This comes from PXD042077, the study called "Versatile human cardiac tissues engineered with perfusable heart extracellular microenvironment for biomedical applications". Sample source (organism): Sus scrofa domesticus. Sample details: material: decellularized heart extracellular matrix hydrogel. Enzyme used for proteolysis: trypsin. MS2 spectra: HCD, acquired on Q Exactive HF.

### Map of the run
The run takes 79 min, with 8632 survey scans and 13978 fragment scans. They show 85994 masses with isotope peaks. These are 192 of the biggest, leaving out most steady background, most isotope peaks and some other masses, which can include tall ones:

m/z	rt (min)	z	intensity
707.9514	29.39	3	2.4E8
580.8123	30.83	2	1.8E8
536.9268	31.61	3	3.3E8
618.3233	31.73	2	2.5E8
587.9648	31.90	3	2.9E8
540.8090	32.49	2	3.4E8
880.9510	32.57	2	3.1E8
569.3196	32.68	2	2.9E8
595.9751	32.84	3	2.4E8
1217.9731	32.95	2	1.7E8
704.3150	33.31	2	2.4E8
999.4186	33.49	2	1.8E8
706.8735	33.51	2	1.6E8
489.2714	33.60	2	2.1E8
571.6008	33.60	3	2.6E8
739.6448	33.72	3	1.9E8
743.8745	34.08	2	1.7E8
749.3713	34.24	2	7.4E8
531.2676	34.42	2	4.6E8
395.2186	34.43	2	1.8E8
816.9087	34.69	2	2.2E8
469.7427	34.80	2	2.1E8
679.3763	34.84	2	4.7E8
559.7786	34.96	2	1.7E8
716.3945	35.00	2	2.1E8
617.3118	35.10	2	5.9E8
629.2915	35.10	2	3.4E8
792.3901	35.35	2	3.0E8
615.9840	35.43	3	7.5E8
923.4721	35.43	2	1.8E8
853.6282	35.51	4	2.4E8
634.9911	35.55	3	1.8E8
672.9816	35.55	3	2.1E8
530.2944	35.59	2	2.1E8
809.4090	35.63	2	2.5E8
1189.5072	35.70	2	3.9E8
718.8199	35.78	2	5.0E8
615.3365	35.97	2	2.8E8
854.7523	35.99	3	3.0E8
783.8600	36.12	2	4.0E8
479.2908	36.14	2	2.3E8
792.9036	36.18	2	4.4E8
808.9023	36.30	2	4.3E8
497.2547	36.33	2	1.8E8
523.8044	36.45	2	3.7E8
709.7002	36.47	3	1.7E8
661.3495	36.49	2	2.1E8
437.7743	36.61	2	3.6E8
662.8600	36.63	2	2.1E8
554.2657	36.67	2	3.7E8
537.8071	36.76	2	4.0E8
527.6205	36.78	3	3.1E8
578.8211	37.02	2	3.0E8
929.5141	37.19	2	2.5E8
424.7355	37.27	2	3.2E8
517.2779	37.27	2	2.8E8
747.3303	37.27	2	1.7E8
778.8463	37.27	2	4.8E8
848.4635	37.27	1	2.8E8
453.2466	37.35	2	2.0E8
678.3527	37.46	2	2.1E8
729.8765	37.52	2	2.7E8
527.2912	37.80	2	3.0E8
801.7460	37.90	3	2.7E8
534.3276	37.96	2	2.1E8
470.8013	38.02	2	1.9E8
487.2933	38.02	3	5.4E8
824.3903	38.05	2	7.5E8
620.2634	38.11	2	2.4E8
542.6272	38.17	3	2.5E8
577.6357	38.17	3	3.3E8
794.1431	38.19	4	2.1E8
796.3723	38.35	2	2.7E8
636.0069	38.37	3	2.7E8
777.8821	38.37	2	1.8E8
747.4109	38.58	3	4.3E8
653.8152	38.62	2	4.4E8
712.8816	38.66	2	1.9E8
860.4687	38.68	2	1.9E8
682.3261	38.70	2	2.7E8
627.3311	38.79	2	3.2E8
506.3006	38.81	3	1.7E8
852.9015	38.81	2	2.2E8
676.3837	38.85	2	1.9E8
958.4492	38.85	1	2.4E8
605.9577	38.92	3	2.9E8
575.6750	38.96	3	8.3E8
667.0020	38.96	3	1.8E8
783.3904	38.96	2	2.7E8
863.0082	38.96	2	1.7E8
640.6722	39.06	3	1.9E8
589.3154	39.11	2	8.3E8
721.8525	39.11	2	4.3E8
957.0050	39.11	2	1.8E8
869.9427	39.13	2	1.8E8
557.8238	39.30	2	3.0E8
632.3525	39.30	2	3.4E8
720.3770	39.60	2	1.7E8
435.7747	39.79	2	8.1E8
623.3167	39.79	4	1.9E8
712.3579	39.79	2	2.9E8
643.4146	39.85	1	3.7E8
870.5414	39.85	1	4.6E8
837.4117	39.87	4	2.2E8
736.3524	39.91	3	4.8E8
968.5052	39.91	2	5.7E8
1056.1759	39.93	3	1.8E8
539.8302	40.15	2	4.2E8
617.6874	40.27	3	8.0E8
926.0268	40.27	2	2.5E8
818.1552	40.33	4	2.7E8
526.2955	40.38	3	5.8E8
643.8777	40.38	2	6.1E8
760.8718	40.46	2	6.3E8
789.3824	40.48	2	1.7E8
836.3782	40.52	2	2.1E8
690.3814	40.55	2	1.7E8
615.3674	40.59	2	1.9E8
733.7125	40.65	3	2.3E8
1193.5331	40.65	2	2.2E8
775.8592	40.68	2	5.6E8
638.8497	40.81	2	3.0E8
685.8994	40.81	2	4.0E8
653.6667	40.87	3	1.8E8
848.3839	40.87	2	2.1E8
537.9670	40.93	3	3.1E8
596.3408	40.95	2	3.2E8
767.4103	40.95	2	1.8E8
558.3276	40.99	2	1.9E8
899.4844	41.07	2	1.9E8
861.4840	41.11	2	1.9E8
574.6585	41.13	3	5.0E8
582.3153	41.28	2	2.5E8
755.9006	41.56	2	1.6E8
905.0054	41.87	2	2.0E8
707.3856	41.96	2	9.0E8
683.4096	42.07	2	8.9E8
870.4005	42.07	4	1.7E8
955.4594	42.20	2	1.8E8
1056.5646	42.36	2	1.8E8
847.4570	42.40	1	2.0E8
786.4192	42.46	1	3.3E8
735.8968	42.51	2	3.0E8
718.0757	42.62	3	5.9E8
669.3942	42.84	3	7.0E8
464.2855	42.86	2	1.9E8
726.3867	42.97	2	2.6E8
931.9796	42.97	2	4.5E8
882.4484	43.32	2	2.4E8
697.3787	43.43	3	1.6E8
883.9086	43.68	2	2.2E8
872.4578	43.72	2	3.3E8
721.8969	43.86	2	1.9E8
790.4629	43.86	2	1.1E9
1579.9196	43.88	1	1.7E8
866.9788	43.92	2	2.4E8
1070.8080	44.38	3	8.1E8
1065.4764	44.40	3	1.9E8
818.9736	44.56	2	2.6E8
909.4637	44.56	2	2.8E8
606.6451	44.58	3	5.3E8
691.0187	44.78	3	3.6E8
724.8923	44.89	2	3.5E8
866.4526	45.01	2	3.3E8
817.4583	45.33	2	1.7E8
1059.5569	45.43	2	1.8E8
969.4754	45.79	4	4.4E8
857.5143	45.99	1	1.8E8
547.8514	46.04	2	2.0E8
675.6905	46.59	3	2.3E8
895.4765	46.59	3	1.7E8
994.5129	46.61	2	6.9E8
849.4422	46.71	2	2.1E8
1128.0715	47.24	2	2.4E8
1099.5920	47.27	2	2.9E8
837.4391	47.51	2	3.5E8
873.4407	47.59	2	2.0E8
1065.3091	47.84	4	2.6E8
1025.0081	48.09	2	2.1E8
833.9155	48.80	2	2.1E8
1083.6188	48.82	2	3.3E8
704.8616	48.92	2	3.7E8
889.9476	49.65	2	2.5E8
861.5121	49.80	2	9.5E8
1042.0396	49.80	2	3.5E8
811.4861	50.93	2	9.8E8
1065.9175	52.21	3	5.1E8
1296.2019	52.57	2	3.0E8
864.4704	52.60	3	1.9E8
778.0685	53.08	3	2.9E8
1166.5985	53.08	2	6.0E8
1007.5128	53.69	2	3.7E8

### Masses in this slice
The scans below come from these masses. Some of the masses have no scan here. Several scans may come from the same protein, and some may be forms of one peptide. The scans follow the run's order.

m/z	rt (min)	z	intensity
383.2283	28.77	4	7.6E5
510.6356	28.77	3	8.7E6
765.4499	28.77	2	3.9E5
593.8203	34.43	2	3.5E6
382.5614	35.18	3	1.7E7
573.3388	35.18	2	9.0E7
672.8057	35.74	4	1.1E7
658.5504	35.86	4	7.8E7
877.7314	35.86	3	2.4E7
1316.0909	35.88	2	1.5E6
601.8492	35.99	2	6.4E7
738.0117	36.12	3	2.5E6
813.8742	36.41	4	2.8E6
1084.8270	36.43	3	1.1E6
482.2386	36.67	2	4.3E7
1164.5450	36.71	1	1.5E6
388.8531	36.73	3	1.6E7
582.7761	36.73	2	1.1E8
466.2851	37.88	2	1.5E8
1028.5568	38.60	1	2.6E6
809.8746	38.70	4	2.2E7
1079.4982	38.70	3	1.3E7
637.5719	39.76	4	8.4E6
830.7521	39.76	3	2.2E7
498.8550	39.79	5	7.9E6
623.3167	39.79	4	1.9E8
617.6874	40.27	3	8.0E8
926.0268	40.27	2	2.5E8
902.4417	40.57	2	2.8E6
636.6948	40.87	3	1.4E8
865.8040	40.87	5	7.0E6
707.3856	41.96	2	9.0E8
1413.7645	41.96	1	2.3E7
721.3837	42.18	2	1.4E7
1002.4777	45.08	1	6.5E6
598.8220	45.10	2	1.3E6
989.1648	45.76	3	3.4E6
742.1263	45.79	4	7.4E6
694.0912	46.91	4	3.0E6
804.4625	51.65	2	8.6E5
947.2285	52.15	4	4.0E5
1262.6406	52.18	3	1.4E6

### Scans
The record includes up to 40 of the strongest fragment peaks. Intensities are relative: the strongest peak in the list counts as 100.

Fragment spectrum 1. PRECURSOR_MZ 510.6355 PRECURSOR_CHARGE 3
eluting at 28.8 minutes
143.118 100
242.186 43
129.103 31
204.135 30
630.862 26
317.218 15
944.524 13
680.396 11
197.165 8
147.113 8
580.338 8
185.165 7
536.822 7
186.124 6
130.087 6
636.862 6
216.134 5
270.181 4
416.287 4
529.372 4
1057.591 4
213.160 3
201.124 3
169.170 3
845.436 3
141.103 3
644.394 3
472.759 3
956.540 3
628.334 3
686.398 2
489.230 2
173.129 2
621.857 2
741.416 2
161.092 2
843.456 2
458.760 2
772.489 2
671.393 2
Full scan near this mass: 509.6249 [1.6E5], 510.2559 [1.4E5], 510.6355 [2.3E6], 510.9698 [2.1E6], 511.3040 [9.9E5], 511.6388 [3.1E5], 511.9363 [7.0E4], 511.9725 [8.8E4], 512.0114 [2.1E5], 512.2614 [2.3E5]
Proposed peptides:
1) [+57.0215]-LVTSKGDKDIVIGK 0.85
Source protein: Fibrinogen alpha chain (A0A8D1JIP8)
Interpreted peaks:
143.118	a1
242.186	a2
129.103	y1-H2O
204.135	y2
630.862	y12 2+
317.218	y3
680.396	y13 2+
147.113	y1
580.338	y11 2+
185.165	internal IV-CO
536.822	y10 2+
186.124	y2-H2O
130.087	y1-NH3
216.134	internal SK
270.181	b2
416.287	y4
529.372	y5
213.160	internal IV
201.124	internal VT
644.394	y6
173.129	internal VT-CO
621.857	y12-H2O 2+
772.489	y7
671.393	y13-H2O 2+

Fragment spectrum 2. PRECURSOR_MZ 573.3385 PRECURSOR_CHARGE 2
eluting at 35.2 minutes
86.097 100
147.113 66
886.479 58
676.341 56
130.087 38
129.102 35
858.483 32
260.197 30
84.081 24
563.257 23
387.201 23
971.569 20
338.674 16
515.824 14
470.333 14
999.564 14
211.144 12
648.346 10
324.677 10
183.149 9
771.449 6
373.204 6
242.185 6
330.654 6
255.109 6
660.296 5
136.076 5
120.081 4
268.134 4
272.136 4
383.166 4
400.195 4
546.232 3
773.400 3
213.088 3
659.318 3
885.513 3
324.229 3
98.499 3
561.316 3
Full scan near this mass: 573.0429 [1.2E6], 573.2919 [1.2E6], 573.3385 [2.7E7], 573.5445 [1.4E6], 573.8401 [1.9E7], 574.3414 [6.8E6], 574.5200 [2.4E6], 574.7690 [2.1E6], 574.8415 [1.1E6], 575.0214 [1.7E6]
Proposed peptides:
1) DRQYLPLIK 0.99
Source protein: Fibrinogen alpha chain (A0A8D1JIP8)
Interpreted peaks:
86.097	immonium L/I
147.113	y1
886.479	b7
676.341	b5
130.087	y1-NH3
129.102	y1-H2O
858.483	a7
260.197	y2
84.081	immonium K-NH3
563.257	b4
387.201	b6 2+
971.569	a8
338.674	b5 2+
515.824	y8 2+
470.333	y4
999.564	b8
211.144	internal LP
648.346	a5
183.149	internal LP-CO
242.185	y2-H2O
255.109	b2-NH3
136.076	immonium Y
272.136	b2
383.166	b3-NH3
400.195	b3
546.232	b4-NH3
773.400	b6
659.318	b5-NH3
324.229	internal LPL
561.316	internal RQYL

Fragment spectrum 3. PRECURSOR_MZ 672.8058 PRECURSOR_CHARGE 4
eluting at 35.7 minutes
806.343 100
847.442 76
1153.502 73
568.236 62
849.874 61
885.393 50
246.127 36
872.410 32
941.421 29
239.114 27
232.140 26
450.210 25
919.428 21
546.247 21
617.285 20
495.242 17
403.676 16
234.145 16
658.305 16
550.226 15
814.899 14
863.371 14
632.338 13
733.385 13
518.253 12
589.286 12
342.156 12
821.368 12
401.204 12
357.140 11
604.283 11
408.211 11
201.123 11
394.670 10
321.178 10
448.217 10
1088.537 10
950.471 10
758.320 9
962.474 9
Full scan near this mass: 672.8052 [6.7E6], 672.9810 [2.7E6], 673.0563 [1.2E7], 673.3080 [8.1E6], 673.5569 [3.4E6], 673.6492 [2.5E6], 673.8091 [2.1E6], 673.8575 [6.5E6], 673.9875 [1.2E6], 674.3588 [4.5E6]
Proposed peptides:
1) THPGGPGSDLAGFFH[+57.0215]PDGPEYSSSSK 0.70
Source protein: Fibrinogen alpha chain (A0A8D1JIP8), if the peptide is right
Interpreted peaks:
806.343	b9
1153.502	y11
849.874	y15 2+
885.393	y16 2+
941.421	y9
239.114	b2
450.210	b5
919.428	b10
546.247	internal GFFH[+57.0215]
495.242	y5
403.676	b9 2+
234.145	y2
658.305	y6
342.156	internal FH[+57.0215]
821.368	y14 2+
357.140	internal PGSD
604.283	b7
408.211	y4
394.670	b9-H2O 2+
321.178	y3

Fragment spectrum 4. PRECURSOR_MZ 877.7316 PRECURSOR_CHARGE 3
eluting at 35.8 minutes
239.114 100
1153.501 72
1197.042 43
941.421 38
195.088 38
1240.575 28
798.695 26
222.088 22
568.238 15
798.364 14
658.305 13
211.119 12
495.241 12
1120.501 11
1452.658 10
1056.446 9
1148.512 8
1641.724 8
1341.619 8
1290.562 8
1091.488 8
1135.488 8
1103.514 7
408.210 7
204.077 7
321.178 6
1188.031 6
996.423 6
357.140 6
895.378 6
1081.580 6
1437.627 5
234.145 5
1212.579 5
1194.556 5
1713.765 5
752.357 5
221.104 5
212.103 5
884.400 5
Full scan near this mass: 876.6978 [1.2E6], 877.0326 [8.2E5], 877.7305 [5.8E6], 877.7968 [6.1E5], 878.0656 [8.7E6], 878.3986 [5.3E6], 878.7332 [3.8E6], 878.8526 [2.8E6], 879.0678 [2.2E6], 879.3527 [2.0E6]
Proposed peptides:
1) THPGGPGSDLAGFFHPDGPEYSSSSK 0.99
Source protein: Fibrinogen alpha chain (A0A8D1JIP8)
Interpreted peaks:
239.114	b2
1153.501	y11
1197.042	y24 2+
941.421	y9
798.695	y24 3+ 13C
798.364	y24 3+
658.305	y6
211.119	a2
495.241	y5
1056.446	y10
1148.512	y23 2+
1641.724	y15
1341.619	b14
1290.562	y12
1091.488	y21 2+
1135.488	y11-H2O
408.210	y4
321.178	y3
1188.031	y24-H2O 2+
357.140	internal PGSD
1437.627	y13
234.145	y2
1194.556	b13
221.104	b2-H2O
212.103	internal PGG
884.400	y8

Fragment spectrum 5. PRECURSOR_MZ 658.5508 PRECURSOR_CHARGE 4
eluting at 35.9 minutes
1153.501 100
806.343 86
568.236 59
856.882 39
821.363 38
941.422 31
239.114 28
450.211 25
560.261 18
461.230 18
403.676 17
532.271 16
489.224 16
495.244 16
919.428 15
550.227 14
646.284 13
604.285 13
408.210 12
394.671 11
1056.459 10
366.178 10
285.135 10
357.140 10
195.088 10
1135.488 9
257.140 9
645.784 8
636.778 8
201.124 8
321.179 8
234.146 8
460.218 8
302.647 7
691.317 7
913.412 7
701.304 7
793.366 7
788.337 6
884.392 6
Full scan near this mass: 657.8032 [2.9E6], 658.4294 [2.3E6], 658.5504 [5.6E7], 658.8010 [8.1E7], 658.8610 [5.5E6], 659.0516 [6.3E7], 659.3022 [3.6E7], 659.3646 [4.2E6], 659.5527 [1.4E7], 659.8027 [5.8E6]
Same neutral mass as scan 4, at another charge and at about the same time. The peaks in common include that scan's b2, y2, y3, y4, y5, y9, y10 and y11.
Proposed peptides:
1) THPGGPGSDLAGFFHPDGPEYSSSSK 0.99
Source protein: Fibrinogen alpha chain (A0A8D1JIP8)
Interpreted peaks:
1153.501	y11
806.343	b9
856.882	y16 2+
821.363	y15 2+
941.422	y9
239.114	b2
450.211	b5
403.676	b9 2+
489.224	internal GFFH
495.244	y5
919.428	b10
646.284	y12 2+ 13C
604.285	b7
408.210	y4
394.671	b9-H2O 2+
1056.459	y10
366.178	internal PGGPG
285.135	internal FH
357.140	internal PGSD
1135.488	y11-H2O
257.140	internal FH-CO
645.784	y12 2+
636.778	y12-H2O 2+
321.179	y3
234.146	y2
460.218	b10 2+
302.647	b7 2+
691.317	b8
788.337	b9-H2O

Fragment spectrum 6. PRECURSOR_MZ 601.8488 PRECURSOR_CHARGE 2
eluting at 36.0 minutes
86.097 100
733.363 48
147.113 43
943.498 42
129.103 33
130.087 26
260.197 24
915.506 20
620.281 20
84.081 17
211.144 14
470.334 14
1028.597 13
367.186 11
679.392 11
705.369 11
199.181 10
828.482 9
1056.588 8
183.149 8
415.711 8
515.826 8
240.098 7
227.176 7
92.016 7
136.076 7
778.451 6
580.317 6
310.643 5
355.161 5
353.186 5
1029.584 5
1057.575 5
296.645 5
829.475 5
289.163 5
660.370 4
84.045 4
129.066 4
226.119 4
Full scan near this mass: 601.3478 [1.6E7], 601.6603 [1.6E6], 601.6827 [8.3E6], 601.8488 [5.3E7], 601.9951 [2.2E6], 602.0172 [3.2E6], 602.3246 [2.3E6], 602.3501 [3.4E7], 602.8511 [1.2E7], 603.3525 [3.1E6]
Against scan 2, the neutral mass is about 57.02 Da heavier. The peaks in common include that scan's y1, y2, y4 and y8 2+. Shifted by that mass, divided by the ion's charge: scan 2's b4 to 620.281, b5 to 733.363, b5 2+ to 367.186, b6 2+ to 415.711, b7 to 943.498.
Proposed peptides:
1) [+57.0215]-DRQYLPLIK 0.70
2) D[+57.0215]RQYLPLIK 0.15
The site of the modification is ambiguous.
Source protein: Fibrinogen alpha chain (A0A8D1JIP8)
Interpreted peaks for the leading candidate:
86.097	immonium L/I
733.363	b5
147.113	y1
943.498	b7
129.103	y1-H2O
130.087	y1-NH3
260.197	y2
915.506	a7
620.281	b4
84.081	immonium K-NH3
211.144	internal LP
470.334	y4
367.186	b5 2+
705.369	a5
199.181	internal LI-CO
1056.588	b8
183.149	internal LP-CO
415.711	b6 2+
515.826	y8 2+
227.176	internal LI
136.076	immonium Y
310.643	b4 2+
84.045	immonium Q-NH3

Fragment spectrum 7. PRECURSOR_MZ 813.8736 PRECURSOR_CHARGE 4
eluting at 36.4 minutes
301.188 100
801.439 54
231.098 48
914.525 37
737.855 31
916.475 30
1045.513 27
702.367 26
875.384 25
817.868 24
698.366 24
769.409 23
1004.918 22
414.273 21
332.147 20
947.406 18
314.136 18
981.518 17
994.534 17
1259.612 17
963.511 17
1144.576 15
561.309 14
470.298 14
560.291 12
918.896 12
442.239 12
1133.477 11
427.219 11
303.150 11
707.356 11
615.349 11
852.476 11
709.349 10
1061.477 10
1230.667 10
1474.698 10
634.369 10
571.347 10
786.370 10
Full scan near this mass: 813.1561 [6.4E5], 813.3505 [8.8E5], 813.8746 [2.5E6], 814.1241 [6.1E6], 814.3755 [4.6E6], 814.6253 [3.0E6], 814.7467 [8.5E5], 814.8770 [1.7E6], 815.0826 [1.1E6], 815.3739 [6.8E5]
Proposed peptides:
1) TETIKEVINSEDGSDC[+57.0215]GGTDVEFAHM[+15.9949]LPGK 0.99
Source protein: Fibrinogen alpha chain (A0A8D1JIP8)
Interpreted peaks:
301.188	y3
801.439	b7
231.098	b2
914.525	b8
737.855	y14 2+
916.475	y8
1045.513	y9
702.367	b6
875.384	y16 2+
817.868	y15 2+
698.366	y6
769.409	y7
1004.918	y19 2+
414.273	y4
332.147	b3
947.406	y18 2+
314.136	b3-H2O
981.518	y9-CH4SO
1259.612	y11
1144.576	y10
561.309	y5
470.298	internal IKEV
918.896	y17 2+
427.219	b4-H2O
852.476	y8-CH4SO
709.349	y13 2+
1474.698	y14
634.369	y6-CH4SO

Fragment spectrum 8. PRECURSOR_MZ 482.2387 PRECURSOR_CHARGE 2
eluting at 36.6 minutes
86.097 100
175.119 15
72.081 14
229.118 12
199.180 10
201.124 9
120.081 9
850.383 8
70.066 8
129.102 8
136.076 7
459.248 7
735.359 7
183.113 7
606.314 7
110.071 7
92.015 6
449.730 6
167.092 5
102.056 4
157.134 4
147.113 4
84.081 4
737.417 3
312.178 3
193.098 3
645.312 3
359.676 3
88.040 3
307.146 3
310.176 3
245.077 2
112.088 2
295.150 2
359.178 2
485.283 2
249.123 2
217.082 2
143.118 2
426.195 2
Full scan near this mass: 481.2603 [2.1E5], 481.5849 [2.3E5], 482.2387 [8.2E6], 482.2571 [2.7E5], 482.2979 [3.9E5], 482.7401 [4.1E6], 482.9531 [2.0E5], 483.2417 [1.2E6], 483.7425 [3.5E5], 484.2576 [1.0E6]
Proposed peptides:
1) LDEFFHR 0.99
Source protein: Fibrinogen alpha chain (A0A8D1JIP8)
Interpreted peaks:
86.097	immonium L/I
175.119	y1
229.118	b2
201.124	a2
120.081	immonium F
850.383	y6
459.248	y3
735.359	y5
606.314	y4
110.071	immonium H
102.056	immonium E
312.178	y2
88.040	immonium D
245.077	internal DE
112.088	immonium R-NH3
295.150	y2-NH3
359.178	y5-H2O 2+
217.082	internal DE-CO

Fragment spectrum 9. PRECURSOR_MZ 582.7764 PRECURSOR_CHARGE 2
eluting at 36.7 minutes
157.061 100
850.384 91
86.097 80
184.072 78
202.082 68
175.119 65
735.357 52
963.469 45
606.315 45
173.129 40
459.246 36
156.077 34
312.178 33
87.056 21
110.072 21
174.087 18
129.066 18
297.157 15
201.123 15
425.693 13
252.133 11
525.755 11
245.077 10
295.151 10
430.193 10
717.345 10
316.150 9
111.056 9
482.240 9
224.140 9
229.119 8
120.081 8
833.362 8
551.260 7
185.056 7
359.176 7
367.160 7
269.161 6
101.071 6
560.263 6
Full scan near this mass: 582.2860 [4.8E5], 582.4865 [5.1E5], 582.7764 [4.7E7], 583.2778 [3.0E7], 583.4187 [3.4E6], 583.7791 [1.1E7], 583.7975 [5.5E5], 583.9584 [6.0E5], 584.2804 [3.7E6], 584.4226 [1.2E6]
Against scan 8, the neutral mass is about 201.08 Da heavier. The peaks in common include scan 8's y1, y2, y3, y4, y5 and y6. Shifted by that mass: that scan's b2 to 430.193 (b4 here).
Proposed peptides:
1) [+57.0215]-GSLDEFFHR 0.90
Source protein: Fibrinogen alpha chain (A0A8D1JIP8)
Interpreted peaks:
850.384	y6
86.097	immonium L/I
184.072	b2-H2O
202.082	b2
175.119	y1
735.357	y5
963.469	y7
606.315	y4
173.129	internal SL-CO
459.246	y3
312.178	y2
87.056	a1
110.072	immonium H
174.087	a2
297.157	b3-H2O
201.123	internal SL
425.693	y6 2+
525.755	y8 2+
245.077	internal DE
295.151	y2-NH3
430.193	b4
717.345	y5-H2O
316.150	internal SLD
482.240	y7 2+
229.119	internal LD
120.081	immonium F
833.362	y6-NH3
359.176	y5-H2O 2+

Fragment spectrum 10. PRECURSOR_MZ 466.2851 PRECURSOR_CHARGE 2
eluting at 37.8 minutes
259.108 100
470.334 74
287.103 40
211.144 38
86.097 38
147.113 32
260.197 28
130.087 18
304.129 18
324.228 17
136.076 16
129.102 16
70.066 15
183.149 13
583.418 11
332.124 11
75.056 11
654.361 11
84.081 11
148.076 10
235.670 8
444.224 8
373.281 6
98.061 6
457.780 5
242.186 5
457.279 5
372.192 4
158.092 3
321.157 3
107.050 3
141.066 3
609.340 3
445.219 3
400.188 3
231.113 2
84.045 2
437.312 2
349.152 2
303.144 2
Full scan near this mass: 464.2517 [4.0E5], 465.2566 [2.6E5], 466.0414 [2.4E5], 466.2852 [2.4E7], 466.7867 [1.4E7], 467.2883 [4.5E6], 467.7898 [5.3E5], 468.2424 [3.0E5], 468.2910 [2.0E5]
Relative to scan 2, the neutral mass is about 214.11 Da lighter. Recurring here: that scan's y1, y2 and y4. Shifted by that mass: that scan's b4 to 349.152 (b2 here).
Proposed peptides:
1) [+57.0215]-QYLPLIK 0.55
Source protein: Fibrinogen alpha chain (A0A8D1JIP8), if the peptide is right
Interpreted peaks:
470.334	y4
211.144	internal LP
86.097	immonium L/I
147.113	y1
260.197	y2
130.087	y1-NH3
324.228	internal LPL
136.076	immonium Y
129.102	y1-H2O
70.066	immonium P
183.149	internal LP-CO
583.418	y5
332.124	b2-NH3
654.361	b5-H2O
84.081	immonium K-NH3
235.670	y4 2+
444.224	b3-H2O
373.281	y3
457.780	prec-H2O 2+ 13C
242.186	y2-H2O
457.279	prec-H2O 2+
158.092	a1
321.157	a2
84.045	immonium Q-NH3
437.312	internal LPLI
349.152	b2

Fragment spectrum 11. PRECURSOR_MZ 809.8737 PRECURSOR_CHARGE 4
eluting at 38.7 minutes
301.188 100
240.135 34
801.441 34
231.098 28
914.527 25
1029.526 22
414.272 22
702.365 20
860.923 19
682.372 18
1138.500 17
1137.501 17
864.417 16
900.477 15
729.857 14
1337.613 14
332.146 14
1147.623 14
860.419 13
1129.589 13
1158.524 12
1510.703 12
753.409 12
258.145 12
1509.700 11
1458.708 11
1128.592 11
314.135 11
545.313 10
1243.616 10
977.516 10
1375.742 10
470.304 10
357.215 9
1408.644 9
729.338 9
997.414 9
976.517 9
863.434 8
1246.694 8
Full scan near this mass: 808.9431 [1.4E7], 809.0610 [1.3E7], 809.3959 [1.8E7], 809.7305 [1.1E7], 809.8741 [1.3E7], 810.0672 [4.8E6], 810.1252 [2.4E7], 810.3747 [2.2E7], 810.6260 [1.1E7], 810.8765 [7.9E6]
Compared with scan 7, the neutral mass is about 16.00 Da lighter. Recurring here: scan 7's b2, b3, b6, b7, b8, y3 and y4. Shifted by that mass: that scan's y5 to 545.313, y6 to 682.372, y7 to 753.409, y8 to 900.477, y9 to 1029.526.
Proposed peptides:
1) TETIKEVINSEDGSDC[+57.0215]GGTDVEFAHMLPGK 0.99
Source protein: Fibrinogen alpha chain (A0A8D1JIP8)
Interpreted peaks:
301.188	y3
240.135	internal KE-H2O
801.441	b7
231.098	b2
914.527	b8
1029.526	y9
414.272	y4
702.365	b6
682.372	y6
900.477	y8
729.857	y14 2+
332.146	b3
1129.589	y10 13C
753.409	y7
258.145	internal KE
1458.708	y14
1128.592	y10
314.135	b3-H2O
545.313	y5
1243.616	y11
357.215	internal KEV

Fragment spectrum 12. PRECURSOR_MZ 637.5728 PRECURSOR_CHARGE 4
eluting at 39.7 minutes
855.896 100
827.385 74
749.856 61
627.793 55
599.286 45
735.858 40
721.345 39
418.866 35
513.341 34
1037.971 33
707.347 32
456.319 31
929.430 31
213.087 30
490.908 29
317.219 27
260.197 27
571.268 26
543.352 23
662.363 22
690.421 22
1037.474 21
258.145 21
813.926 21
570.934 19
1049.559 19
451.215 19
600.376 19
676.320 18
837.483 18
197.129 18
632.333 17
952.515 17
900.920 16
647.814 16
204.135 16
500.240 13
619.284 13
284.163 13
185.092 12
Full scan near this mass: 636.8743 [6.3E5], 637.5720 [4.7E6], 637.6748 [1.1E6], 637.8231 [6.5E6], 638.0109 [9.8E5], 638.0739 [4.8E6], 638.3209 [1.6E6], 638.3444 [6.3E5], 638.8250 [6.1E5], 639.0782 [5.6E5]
Proposed peptides:
1) H[+57.0215]RDETSLSRDPFPDFFSPVLK 0.30
Source protein: Fibrinogen alpha chain (A0A8D1JIP8), if the peptide is right
Interpreted peaks:
855.896	b14 2+
749.856	b12 2+
627.793	b10 2+
418.866	b10 3+
1037.971	b17-NH3 2+
456.319	y4
929.430	b15 2+
213.087	internal DP
260.197	y2
571.268	b14 3+ 13C
543.352	y5
690.421	y6
1037.474	b17-H2O 2+
570.934	b14 3+
1049.559	y9
451.215	b11 3+
676.320	b11 2+
837.483	y7
197.129	internal PV
952.515	y8
500.240	b12 3+
619.284	b10-NH3 2+
284.163	internal SPV
185.092	internal SP

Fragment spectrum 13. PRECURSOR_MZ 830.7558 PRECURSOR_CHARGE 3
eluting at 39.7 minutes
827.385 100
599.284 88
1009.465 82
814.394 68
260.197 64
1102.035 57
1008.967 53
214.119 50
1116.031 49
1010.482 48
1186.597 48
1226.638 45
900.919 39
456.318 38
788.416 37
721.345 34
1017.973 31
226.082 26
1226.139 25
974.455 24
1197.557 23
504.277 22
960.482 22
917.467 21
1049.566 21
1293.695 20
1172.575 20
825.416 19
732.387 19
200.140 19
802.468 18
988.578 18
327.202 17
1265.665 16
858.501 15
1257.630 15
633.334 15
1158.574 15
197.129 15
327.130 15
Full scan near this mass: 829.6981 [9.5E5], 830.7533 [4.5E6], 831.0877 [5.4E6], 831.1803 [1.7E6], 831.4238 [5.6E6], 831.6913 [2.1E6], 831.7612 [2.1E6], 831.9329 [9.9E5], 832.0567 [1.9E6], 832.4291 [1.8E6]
Proposed peptides:
1) HRDETSLSRDPFPDFFSPVLK 0.90
Source protein: Fibrinogen alpha chain (A0A8D1JIP8)
Interpreted peaks:
827.385	b14 2+
599.284	b10 2+
1009.465	b17-NH3 2+
260.197	y2
1008.967	b17-H2O 2+
1116.031	b19 2+
900.919	b15 2+
456.318	y4
721.345	b12 2+
1017.973	b17 2+
974.455	b16 2+
1197.557	b10
1049.566	y9
1293.695	y11
1172.575	b20 2+
197.129	internal PV

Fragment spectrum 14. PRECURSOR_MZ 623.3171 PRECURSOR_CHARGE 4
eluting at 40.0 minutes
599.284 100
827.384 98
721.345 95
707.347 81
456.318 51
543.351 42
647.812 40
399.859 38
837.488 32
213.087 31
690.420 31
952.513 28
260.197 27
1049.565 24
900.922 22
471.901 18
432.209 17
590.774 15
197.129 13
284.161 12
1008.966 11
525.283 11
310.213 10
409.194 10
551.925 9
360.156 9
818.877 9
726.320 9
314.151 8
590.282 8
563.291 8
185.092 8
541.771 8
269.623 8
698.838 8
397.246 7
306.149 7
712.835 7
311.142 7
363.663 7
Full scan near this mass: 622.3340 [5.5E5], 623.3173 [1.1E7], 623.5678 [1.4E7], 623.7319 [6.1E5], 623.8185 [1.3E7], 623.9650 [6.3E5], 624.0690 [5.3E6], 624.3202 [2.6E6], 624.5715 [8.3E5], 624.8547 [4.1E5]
The same neutral mass as scan 13, at another charge and at about the same time. Recurring here: scan 13's b10 2+, b12 2+, b14 2+, b15 2+, y2, y4 and y9.
Proposed peptides:
1) HRDETSLSRDPFPDFFSPVLK 0.99
Source protein: Fibrinogen alpha chain (A0A8D1JIP8)
Interpreted peaks:
599.284	b10 2+
827.384	b14 2+
721.345	b12 2+
456.318	y4
543.351	y5
647.812	b11 2+
399.859	b10 3+
837.488	y7
213.087	internal DP
690.420	y6
952.513	y8
260.197	y2
1049.565	y9
900.922	b15 2+
432.209	b11 3+
590.774	b10-NH3 2+
197.129	internal PV
284.161	internal SPV
1008.966	b17-H2O 2+
525.283	y9 2+
310.213	internal PVL
409.194	b3
551.925	b14 3+
360.156	internal DPF
818.877	b14-NH3 2+
726.320	b6
590.282	b10-H2O 2+
185.092	internal SP
541.771	b9 2+
269.623	b4 2+
397.246	internal SPVL
712.835	b12-NH3 2+
311.142	b5-H2O 2+
363.663	b6 2+

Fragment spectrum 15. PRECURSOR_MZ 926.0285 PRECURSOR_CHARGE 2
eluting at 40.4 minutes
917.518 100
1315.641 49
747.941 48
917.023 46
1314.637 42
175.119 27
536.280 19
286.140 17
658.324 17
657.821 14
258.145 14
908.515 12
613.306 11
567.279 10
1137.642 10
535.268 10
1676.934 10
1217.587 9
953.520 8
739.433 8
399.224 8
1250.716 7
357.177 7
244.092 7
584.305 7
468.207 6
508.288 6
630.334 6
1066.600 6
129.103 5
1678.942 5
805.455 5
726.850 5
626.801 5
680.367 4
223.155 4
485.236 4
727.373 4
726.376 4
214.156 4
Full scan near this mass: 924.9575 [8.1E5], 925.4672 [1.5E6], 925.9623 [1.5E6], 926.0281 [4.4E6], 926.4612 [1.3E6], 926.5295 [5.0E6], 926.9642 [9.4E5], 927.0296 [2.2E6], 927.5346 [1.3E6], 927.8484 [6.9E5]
Proposed peptides:
1) QLDQVIAINLLPSRDR 0.90
Source protein: Fibrinogen alpha chain (A0A8D1JIP8)
Interpreted peaks:
917.518	prec-NH3 2+
747.941	y13 2+
917.023	prec-H2O 2+
175.119	y1
613.306	y5-NH3
567.279	b5-NH3
1137.642	y10-NH3
1676.934	b15
953.520	y8-NH3
739.433	y13-NH3 2+
1250.716	y11-NH3
357.177	b3
244.092	internal DQ
584.305	b5
468.207	b4-NH3
630.334	y5
1066.600	y9-NH3
805.455	y14 2+
680.367	b6-NH3
485.236	b4
214.156	a2

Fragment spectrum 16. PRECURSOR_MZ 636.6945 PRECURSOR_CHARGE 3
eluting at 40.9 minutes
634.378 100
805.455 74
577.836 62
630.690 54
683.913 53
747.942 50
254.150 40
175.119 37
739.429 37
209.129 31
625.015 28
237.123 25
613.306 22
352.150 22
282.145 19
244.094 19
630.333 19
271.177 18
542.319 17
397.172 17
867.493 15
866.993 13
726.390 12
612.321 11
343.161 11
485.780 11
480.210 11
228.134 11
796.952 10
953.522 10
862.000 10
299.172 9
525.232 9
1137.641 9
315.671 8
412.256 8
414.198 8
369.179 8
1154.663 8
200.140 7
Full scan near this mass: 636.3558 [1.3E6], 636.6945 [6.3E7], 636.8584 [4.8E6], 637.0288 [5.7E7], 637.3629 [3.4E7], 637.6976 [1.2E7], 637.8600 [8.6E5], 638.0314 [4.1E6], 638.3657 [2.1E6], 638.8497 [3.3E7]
Compared with scan 15, the neutral mass is about 57.02 Da heavier. Recurring here: scan 15's y1, y5, y13 2+ and y14 2+. Moved by the same mass: scan 15's b3 to 414.198.
Proposed peptides:
1) [+57.0215]-QLDQVIAINLLPSRDR 0.60
Source protein: Fibrinogen alpha chain (A0A8D1JIP8), if the peptide is right
Interpreted peaks:
634.378	y11 2+
805.455	y14 2+
577.836	y10 2+
630.690	prec-H2O 3+
683.913	y12 2+
747.942	y13 2+
175.119	y1
739.429	y13-NH3 2+
613.306	y5-NH3
282.145	b2-NH3
244.094	internal DQ
630.333	y5
271.177	a2
542.319	y9 2+
397.172	b3-NH3
726.390	y6-NH3
612.321	y5-H2O
343.161	internal DQV
485.780	y8 2+
228.134	internal QV
953.522	y8-NH3
862.000	y15 2+
299.172	b2
525.232	b4-NH3
1137.641	y10-NH3
315.671	y5 2+
412.256	internal QVIA
414.198	b3
1154.663	y10
200.140	internal QV-CO

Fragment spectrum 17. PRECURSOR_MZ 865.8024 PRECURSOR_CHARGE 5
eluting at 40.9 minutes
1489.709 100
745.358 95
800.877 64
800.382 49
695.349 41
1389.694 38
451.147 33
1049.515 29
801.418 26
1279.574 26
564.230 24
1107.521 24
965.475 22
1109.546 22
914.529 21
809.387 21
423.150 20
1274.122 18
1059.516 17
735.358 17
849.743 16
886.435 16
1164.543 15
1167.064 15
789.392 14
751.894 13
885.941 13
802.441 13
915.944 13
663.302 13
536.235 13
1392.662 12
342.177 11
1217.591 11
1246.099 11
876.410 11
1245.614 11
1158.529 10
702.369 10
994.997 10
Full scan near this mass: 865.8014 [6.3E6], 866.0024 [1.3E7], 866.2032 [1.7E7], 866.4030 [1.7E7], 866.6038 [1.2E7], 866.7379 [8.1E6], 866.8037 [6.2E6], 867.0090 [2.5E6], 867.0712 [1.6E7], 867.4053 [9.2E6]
Compared with scan 11, this peptide measures about 1088.51 Da heavier. The peaks in common include that scan's b6 and b8. Shifted by that mass, divided by the ion's charge: that scan's y3 to 1389.694 (y12 here), y14 2+ to 1274.122 (y23 2+ here).
Proposed peptides:
1) TETIKEVINSEDGSDC[+57.0215]GGTDVEFAHMLPGKGSLDEFFHR 0.90
Source protein: Fibrinogen alpha chain (A0A8D1JIP8)
Interpreted peaks:
800.877	b15-H2O 2+
695.349	y12 2+
1389.694	y12
1107.521	y9
914.529	b8
1274.122	y23 2+
1059.516	y18 2+
735.358	y5
849.743	y23 3+
886.435	y15 2+ 13C
751.894	y13 2+
885.941	y15 2+
1245.614	y22 2+
702.369	b6
994.997	y17 2+

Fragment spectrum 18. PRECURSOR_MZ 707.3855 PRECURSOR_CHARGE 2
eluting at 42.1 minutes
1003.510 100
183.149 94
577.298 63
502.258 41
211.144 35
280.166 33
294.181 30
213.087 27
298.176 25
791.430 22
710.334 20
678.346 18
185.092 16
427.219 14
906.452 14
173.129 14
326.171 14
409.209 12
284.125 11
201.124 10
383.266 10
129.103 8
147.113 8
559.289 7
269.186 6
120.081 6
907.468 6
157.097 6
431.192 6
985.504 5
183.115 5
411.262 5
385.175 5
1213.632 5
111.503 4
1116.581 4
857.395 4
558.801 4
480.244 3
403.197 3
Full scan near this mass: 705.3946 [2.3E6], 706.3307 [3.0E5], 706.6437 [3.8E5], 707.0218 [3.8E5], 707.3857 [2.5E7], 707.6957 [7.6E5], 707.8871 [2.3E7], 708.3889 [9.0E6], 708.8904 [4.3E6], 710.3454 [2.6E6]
Proposed peptides:
1) ISPLPDITPADFK 0.99
Source protein: Fibrinogen alpha chain (A0A8D1JIP8)
Interpreted peaks:
1003.510	y9
183.149	internal PL-CO
577.298	y5
502.258	y9 2+
211.144	internal PL
280.166	b3-H2O
294.181	y2
213.087	internal PD
298.176	b3
791.430	y7
678.346	y6
185.092	internal SP
427.219	internal PDIT
906.452	y8
173.129	a2
326.171	internal LPD
409.209	y3
284.125	internal PAD
201.124	b2
383.266	a4
129.103	y1-H2O
147.113	y1
559.289	y5-H2O
120.081	immonium F
157.097	internal SP-CO
431.192	internal PADF
985.504	y9-H2O
183.115	b2-H2O
411.262	b4
385.175	internal TPAD
558.801	y10 2+
480.244	y4

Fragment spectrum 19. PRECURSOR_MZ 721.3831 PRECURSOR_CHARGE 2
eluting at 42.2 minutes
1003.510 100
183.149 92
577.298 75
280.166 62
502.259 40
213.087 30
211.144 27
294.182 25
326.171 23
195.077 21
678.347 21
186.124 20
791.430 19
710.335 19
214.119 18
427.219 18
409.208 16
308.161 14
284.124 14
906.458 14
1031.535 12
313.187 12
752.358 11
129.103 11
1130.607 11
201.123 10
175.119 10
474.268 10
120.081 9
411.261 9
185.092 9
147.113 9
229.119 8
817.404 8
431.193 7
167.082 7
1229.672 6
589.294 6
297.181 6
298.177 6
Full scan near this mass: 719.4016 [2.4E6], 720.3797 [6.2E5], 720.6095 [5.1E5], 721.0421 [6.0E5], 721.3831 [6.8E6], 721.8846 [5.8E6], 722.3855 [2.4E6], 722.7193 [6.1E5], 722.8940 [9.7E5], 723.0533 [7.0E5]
Against scan 18, this peptide measures about 28.00 Da heavier. The peaks in common include that scan's y2, y3, y5, y6, y7, y8, y9 and y9 2+. Moved by the same mass: scan 18's b2 to 229.119, b3 to 326.171.
Proposed peptides:
1) [+27.9949]-ISPLPDITPADFK 0.60
2) IS[+27.9949]PLPDITPADFK 0.25
The site of the modification is ambiguous.
Source protein: Fibrinogen alpha chain (A0A8D1JIP8)
Interpreted peaks for the leading candidate:
1003.510	y9
183.149	internal PL-CO
577.298	y5
502.259	y9 2+
213.087	internal PD
211.144	internal PL
294.182	y2
326.171	b3
678.347	y6
791.430	y7
427.219	internal PDIT
409.208	y3
308.161	b3-H2O
284.124	internal PAD
906.458	y8
129.103	y1-H2O
201.123	a2
120.081	immonium F
185.092	internal SP
147.113	y1
229.119	b2
431.193	internal PADF
167.082	internal SP-H2O
298.177	a3

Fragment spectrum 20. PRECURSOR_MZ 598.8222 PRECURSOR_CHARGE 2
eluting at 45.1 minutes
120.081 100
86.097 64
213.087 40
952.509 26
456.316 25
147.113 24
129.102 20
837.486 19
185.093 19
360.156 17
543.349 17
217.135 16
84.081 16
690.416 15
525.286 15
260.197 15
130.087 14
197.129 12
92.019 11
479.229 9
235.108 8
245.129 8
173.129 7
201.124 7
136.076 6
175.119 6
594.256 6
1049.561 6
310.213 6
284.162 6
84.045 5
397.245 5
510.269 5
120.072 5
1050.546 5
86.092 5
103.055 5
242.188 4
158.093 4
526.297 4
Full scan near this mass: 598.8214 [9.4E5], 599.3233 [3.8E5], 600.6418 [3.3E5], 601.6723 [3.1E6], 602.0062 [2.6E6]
Compared with scan 14, this peptide measures about 1293.61 Da lighter. Shared peaks include scan 14's y2, y4, y5, y6, y7, y8, y9 and y9 2+.
Proposed peptides:
1) FPDFFSPVLK 0.99
Source protein: Fibrinogen alpha chain (A0A8D1JIP8)
Interpreted peaks:
120.081	immonium F
86.097	immonium L/I
213.087	internal PD
952.509	y8
456.316	y4
147.113	y1
129.102	y1-H2O
837.486	y7
185.093	internal SP
360.156	b3
543.349	y5
217.135	a2
84.081	immonium K-NH3
690.416	y6
525.286	y9 2+
260.197	y2
130.087	y1-NH3
197.129	internal PV
479.229	internal FFSP
235.108	internal FS
245.129	b2
594.256	internal PDFFS
1049.561	y9
310.213	internal PVL
284.162	internal SPV
397.245	internal SPVL
242.188	y2-H2O

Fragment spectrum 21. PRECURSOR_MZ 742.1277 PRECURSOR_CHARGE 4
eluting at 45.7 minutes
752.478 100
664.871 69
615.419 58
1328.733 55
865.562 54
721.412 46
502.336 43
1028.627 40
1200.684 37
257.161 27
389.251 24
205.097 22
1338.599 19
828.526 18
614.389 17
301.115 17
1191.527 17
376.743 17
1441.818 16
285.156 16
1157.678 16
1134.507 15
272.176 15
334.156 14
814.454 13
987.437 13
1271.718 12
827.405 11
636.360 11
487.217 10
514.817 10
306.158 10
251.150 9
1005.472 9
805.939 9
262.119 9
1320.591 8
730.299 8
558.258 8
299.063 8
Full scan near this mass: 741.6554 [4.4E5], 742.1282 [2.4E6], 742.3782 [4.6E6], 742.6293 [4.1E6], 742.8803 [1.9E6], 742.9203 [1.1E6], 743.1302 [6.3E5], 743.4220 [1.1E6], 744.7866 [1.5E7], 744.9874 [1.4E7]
Proposed peptides:
1) GFGSLNDKGEGEFWLGNEYLHLLTLR 0.99
Source protein: Fibrinogen alpha chain (A0A8D1JIP8)
Interpreted peaks:
752.478	y6
664.871	y11 2+
615.419	y5
1328.733	y11
865.562	y7
721.412	y12 2+
502.336	y4
1028.627	y8
389.251	y3
205.097	b2
1338.599	b13
301.115	internal GNE
1191.527	b12
376.743	y6 2+
1441.818	y12
285.156	internal LGN
1157.678	y9
334.156	internal FW
814.454	y13 2+
1271.718	y10
636.360	y10 2+
514.817	y8 2+
306.158	internal FW-CO
251.150	internal LH
1005.472	b10
805.939	y13-NH3 2+
262.119	b3
1320.591	b13-H2O

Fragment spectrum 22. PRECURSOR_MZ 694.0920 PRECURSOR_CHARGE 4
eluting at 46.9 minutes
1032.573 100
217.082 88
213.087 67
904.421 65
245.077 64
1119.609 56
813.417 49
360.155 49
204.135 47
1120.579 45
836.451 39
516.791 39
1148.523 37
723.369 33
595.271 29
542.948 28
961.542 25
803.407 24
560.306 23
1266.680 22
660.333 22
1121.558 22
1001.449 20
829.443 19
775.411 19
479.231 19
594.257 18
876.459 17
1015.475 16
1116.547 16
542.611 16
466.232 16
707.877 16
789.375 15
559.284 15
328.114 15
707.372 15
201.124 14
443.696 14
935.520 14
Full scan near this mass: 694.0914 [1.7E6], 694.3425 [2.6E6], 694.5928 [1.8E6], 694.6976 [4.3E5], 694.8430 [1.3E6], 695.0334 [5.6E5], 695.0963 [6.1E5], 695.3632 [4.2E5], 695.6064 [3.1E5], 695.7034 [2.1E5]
Proposed peptides:
1) DETSLSRDPFPDFFSPVLKEFDGK 0.99
Source protein: Fibrinogen alpha chain (A0A8D1JIP8)
Interpreted peaks:
1032.573	y9
217.082	a2
213.087	internal DP
245.077	b2
1119.609	y10
813.417	y14 2+
360.155	internal DPF
204.135	y2
836.451	y7
516.791	y9 2+
1148.523	b10
723.369	y6
595.271	y5
542.948	y14 3+ 13C
560.306	y10 2+
1266.680	y11
1001.449	b9
479.231	internal FFSP
594.257	internal PDFFS
542.611	y14 3+
466.232	y4
707.877	y12 2+ 13C
789.375	b7
328.114	b3-H2O
707.372	y12 2+
201.124	internal SL
443.696	b8-H2O 2+
935.520	y8

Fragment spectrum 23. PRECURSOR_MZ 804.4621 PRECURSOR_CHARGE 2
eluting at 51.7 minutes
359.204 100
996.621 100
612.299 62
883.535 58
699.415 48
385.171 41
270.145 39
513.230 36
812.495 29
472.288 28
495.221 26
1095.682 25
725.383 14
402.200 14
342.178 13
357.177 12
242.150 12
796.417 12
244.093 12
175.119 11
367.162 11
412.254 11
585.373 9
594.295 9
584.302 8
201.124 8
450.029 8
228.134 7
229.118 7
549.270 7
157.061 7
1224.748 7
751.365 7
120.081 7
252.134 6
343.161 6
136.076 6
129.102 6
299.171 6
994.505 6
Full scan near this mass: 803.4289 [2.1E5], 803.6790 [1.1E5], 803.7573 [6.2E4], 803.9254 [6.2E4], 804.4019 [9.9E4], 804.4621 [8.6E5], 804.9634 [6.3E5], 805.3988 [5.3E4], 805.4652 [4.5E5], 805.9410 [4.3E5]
Proposed peptides:
1) [+27.9949]-QLDQVIAINLLPSR 0.90
Source protein: Fibrinogen alpha chain (A0A8D1JIP8)
Interpreted peaks:
359.204	y3
996.621	y9
612.299	b5
883.535	y8
699.415	y6
385.171	b3
270.145	b2
513.230	b4
812.495	y7
472.288	y4
495.221	b4-H2O
1095.682	y10
725.383	b6
342.178	y3-NH3
357.177	a3
242.150	a2
796.417	b7
244.093	internal DQ
175.119	y1
367.162	b3-H2O
412.254	internal QVIA
585.373	y5
584.302	a5
201.124	internal LD-CO
228.134	internal QV
229.118	internal LD
157.061	b1
252.134	b2-H2O
343.161	internal DQV
299.171	internal AIN

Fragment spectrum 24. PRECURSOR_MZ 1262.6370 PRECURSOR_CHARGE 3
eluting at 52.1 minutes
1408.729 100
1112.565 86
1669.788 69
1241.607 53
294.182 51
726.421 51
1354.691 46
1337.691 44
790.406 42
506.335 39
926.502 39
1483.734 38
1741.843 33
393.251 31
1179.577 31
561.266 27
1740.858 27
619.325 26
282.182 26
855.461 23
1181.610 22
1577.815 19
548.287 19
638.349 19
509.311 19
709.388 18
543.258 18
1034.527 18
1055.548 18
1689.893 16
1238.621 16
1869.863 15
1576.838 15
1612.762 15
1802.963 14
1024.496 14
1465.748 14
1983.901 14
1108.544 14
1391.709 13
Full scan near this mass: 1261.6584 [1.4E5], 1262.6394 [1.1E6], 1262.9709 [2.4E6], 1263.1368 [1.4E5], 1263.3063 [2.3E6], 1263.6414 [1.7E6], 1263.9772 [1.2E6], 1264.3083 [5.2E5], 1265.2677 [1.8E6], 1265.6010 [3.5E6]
Proposed peptides:
1) TKPGSATFPFFGVAPAILNEAGEELEGEAEGYLVFK 0.99
Source protein: Propionate--CoA ligase (ACSS2, A0A8D1WY44)
Interpreted peaks:
1408.729	b14
1112.565	y10
1669.788	y15
1241.607	y11
294.182	y2
726.421	y6
1354.691	y12
1337.691	b13
790.406	b8
506.335	y4
926.502	y8
1483.734	y13
393.251	y3
561.266	internal PGSATF
1740.858	y16
619.325	internal PFFGVA
282.182	internal PAI
855.461	y7
1181.610	b11
548.287	internal PFFGV
638.349	internal PAILNE
509.311	internal PAILN
709.388	y6-NH3
1034.527	b10
1055.548	y9
1689.893	b17
1238.621	b12
1869.863	y17
1576.838	b16
1612.762	y14
1802.963	b18
1983.901	y18
1391.709	b14-NH3

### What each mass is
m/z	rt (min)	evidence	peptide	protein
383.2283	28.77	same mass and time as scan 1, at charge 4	[+57.0215]-LVTSKGDKDIVIGK	Fibrinogen alpha chain (A0A8D1JIP8)
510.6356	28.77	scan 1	[+57.0215]-LVTSKGDKDIVIGK	Fibrinogen alpha chain (A0A8D1JIP8)
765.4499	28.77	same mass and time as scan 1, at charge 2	[+57.0215]-LVTSKGDKDIVIGK	Fibrinogen alpha chain (A0A8D1JIP8)
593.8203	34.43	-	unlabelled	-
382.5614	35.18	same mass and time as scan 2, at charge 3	DRQYLPLIK	Fibrinogen alpha chain (A0A8D1JIP8)
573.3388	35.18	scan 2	DRQYLPLIK	Fibrinogen alpha chain (A0A8D1JIP8)
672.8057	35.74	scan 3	THPGGPGSDLAGFFH[+57.0215]PDGPEYSSSSK (uncertain)	Fibrinogen alpha chain (A0A8D1JIP8), if the peptide is right
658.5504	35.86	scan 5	THPGGPGSDLAGFFHPDGPEYSSSSK	Fibrinogen alpha chain (A0A8D1JIP8)
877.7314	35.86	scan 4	THPGGPGSDLAGFFHPDGPEYSSSSK	Fibrinogen alpha chain (A0A8D1JIP8)
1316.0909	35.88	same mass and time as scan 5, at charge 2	THPGGPGSDLAGFFHPDGPEYSSSSK	Fibrinogen alpha chain (A0A8D1JIP8)
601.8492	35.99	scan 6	[+57.0215]-DRQYLPLIK (site uncertain)	Fibrinogen alpha chain (A0A8D1JIP8)
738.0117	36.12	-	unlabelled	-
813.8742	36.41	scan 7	TETIKEVINSEDGSDC[+57.0215]GGTDVEFAHM[+15.9949]LPGK	Fibrinogen alpha chain (A0A8D1JIP8)
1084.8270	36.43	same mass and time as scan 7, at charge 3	TETIKEVINSEDGSDC[+57.0215]GGTDVEFAHM[+15.9949]LPGK	Fibrinogen alpha chain (A0A8D1JIP8)
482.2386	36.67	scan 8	LDEFFHR	Fibrinogen alpha chain (A0A8D1JIP8)
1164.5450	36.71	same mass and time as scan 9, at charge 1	[+57.0215]-GSLDEFFHR	Fibrinogen alpha chain (A0A8D1JIP8)
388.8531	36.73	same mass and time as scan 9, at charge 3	[+57.0215]-GSLDEFFHR	Fibrinogen alpha chain (A0A8D1JIP8)
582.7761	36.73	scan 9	[+57.0215]-GSLDEFFHR	Fibrinogen alpha chain (A0A8D1JIP8)
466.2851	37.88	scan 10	[+57.0215]-QYLPLIK (uncertain)	Fibrinogen alpha chain (A0A8D1JIP8), if the peptide is right
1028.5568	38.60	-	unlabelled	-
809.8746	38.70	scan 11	TETIKEVINSEDGSDC[+57.0215]GGTDVEFAHMLPGK	Fibrinogen alpha chain (A0A8D1JIP8)
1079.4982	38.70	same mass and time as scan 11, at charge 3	TETIKEVINSEDGSDC[+57.0215]GGTDVEFAHMLPGK	Fibrinogen alpha chain (A0A8D1JIP8)
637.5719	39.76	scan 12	H[+57.0215]RDETSLSRDPFPDFFSPVLK (only a guess)	Fibrinogen alpha chain (A0A8D1JIP8), if the peptide is right
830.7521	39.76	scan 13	HRDETSLSRDPFPDFFSPVLK	Fibrinogen alpha chain (A0A8D1JIP8)
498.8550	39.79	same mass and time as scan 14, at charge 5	HRDETSLSRDPFPDFFSPVLK	Fibrinogen alpha chain (A0A8D1JIP8)
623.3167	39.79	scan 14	HRDETSLSRDPFPDFFSPVLK	Fibrinogen alpha chain (A0A8D1JIP8)
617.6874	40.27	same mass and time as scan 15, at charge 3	QLDQVIAINLLPSRDR	Fibrinogen alpha chain (A0A8D1JIP8)
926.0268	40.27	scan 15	QLDQVIAINLLPSRDR	Fibrinogen alpha chain (A0A8D1JIP8)
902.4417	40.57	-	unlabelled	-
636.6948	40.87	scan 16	[+57.0215]-QLDQVIAINLLPSRDR (uncertain)	Fibrinogen alpha chain (A0A8D1JIP8), if the peptide is right
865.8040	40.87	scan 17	TETIKEVINSEDGSDC[+57.0215]GGTDVEFAHMLPGKGSLDEFFHR	Fibrinogen alpha chain (A0A8D1JIP8)
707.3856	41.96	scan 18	ISPLPDITPADFK	Fibrinogen alpha chain (A0A8D1JIP8)
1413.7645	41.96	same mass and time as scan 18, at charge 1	ISPLPDITPADFK	Fibrinogen alpha chain (A0A8D1JIP8)
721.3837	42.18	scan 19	[+27.9949]-ISPLPDITPADFK (site uncertain)	Fibrinogen alpha chain (A0A8D1JIP8)
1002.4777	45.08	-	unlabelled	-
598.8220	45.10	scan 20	FPDFFSPVLK	Fibrinogen alpha chain (A0A8D1JIP8)
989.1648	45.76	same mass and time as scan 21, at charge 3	GFGSLNDKGEGEFWLGNEYLHLLTLR	Fibrinogen alpha chain (A0A8D1JIP8)
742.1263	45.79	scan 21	GFGSLNDKGEGEFWLGNEYLHLLTLR	Fibrinogen alpha chain (A0A8D1JIP8)
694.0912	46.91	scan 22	DETSLSRDPFPDFFSPVLKEFDGK	Fibrinogen alpha chain (A0A8D1JIP8)
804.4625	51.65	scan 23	[+27.9949]-QLDQVIAINLLPSR	Fibrinogen alpha chain (A0A8D1JIP8)
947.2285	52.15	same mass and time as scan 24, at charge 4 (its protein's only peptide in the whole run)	TKPGSATFPFFGVAPAILNEAGEELEGEAEGYLVFK	ACSS2 (rests on one peptide)
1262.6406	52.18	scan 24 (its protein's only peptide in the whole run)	TKPGSATFPFFGVAPAILNEAGEELEGEAEGYLVFK	ACSS2 (rests on one peptide)

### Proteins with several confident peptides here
- Scans 1, 2, 4, 5, 6, 7, 8, 9, 11, 13, 14, 15, 17, 18, 19, 20, 21, 22 and 23: 14 peptides of Fibrinogen alpha chain (A0A8D1JIP8). These scans cover residues 204-239, 498-511, 541-631 and 752-777 of its 923 residues. Scans 3, 10, 12 and 16 may belong here too.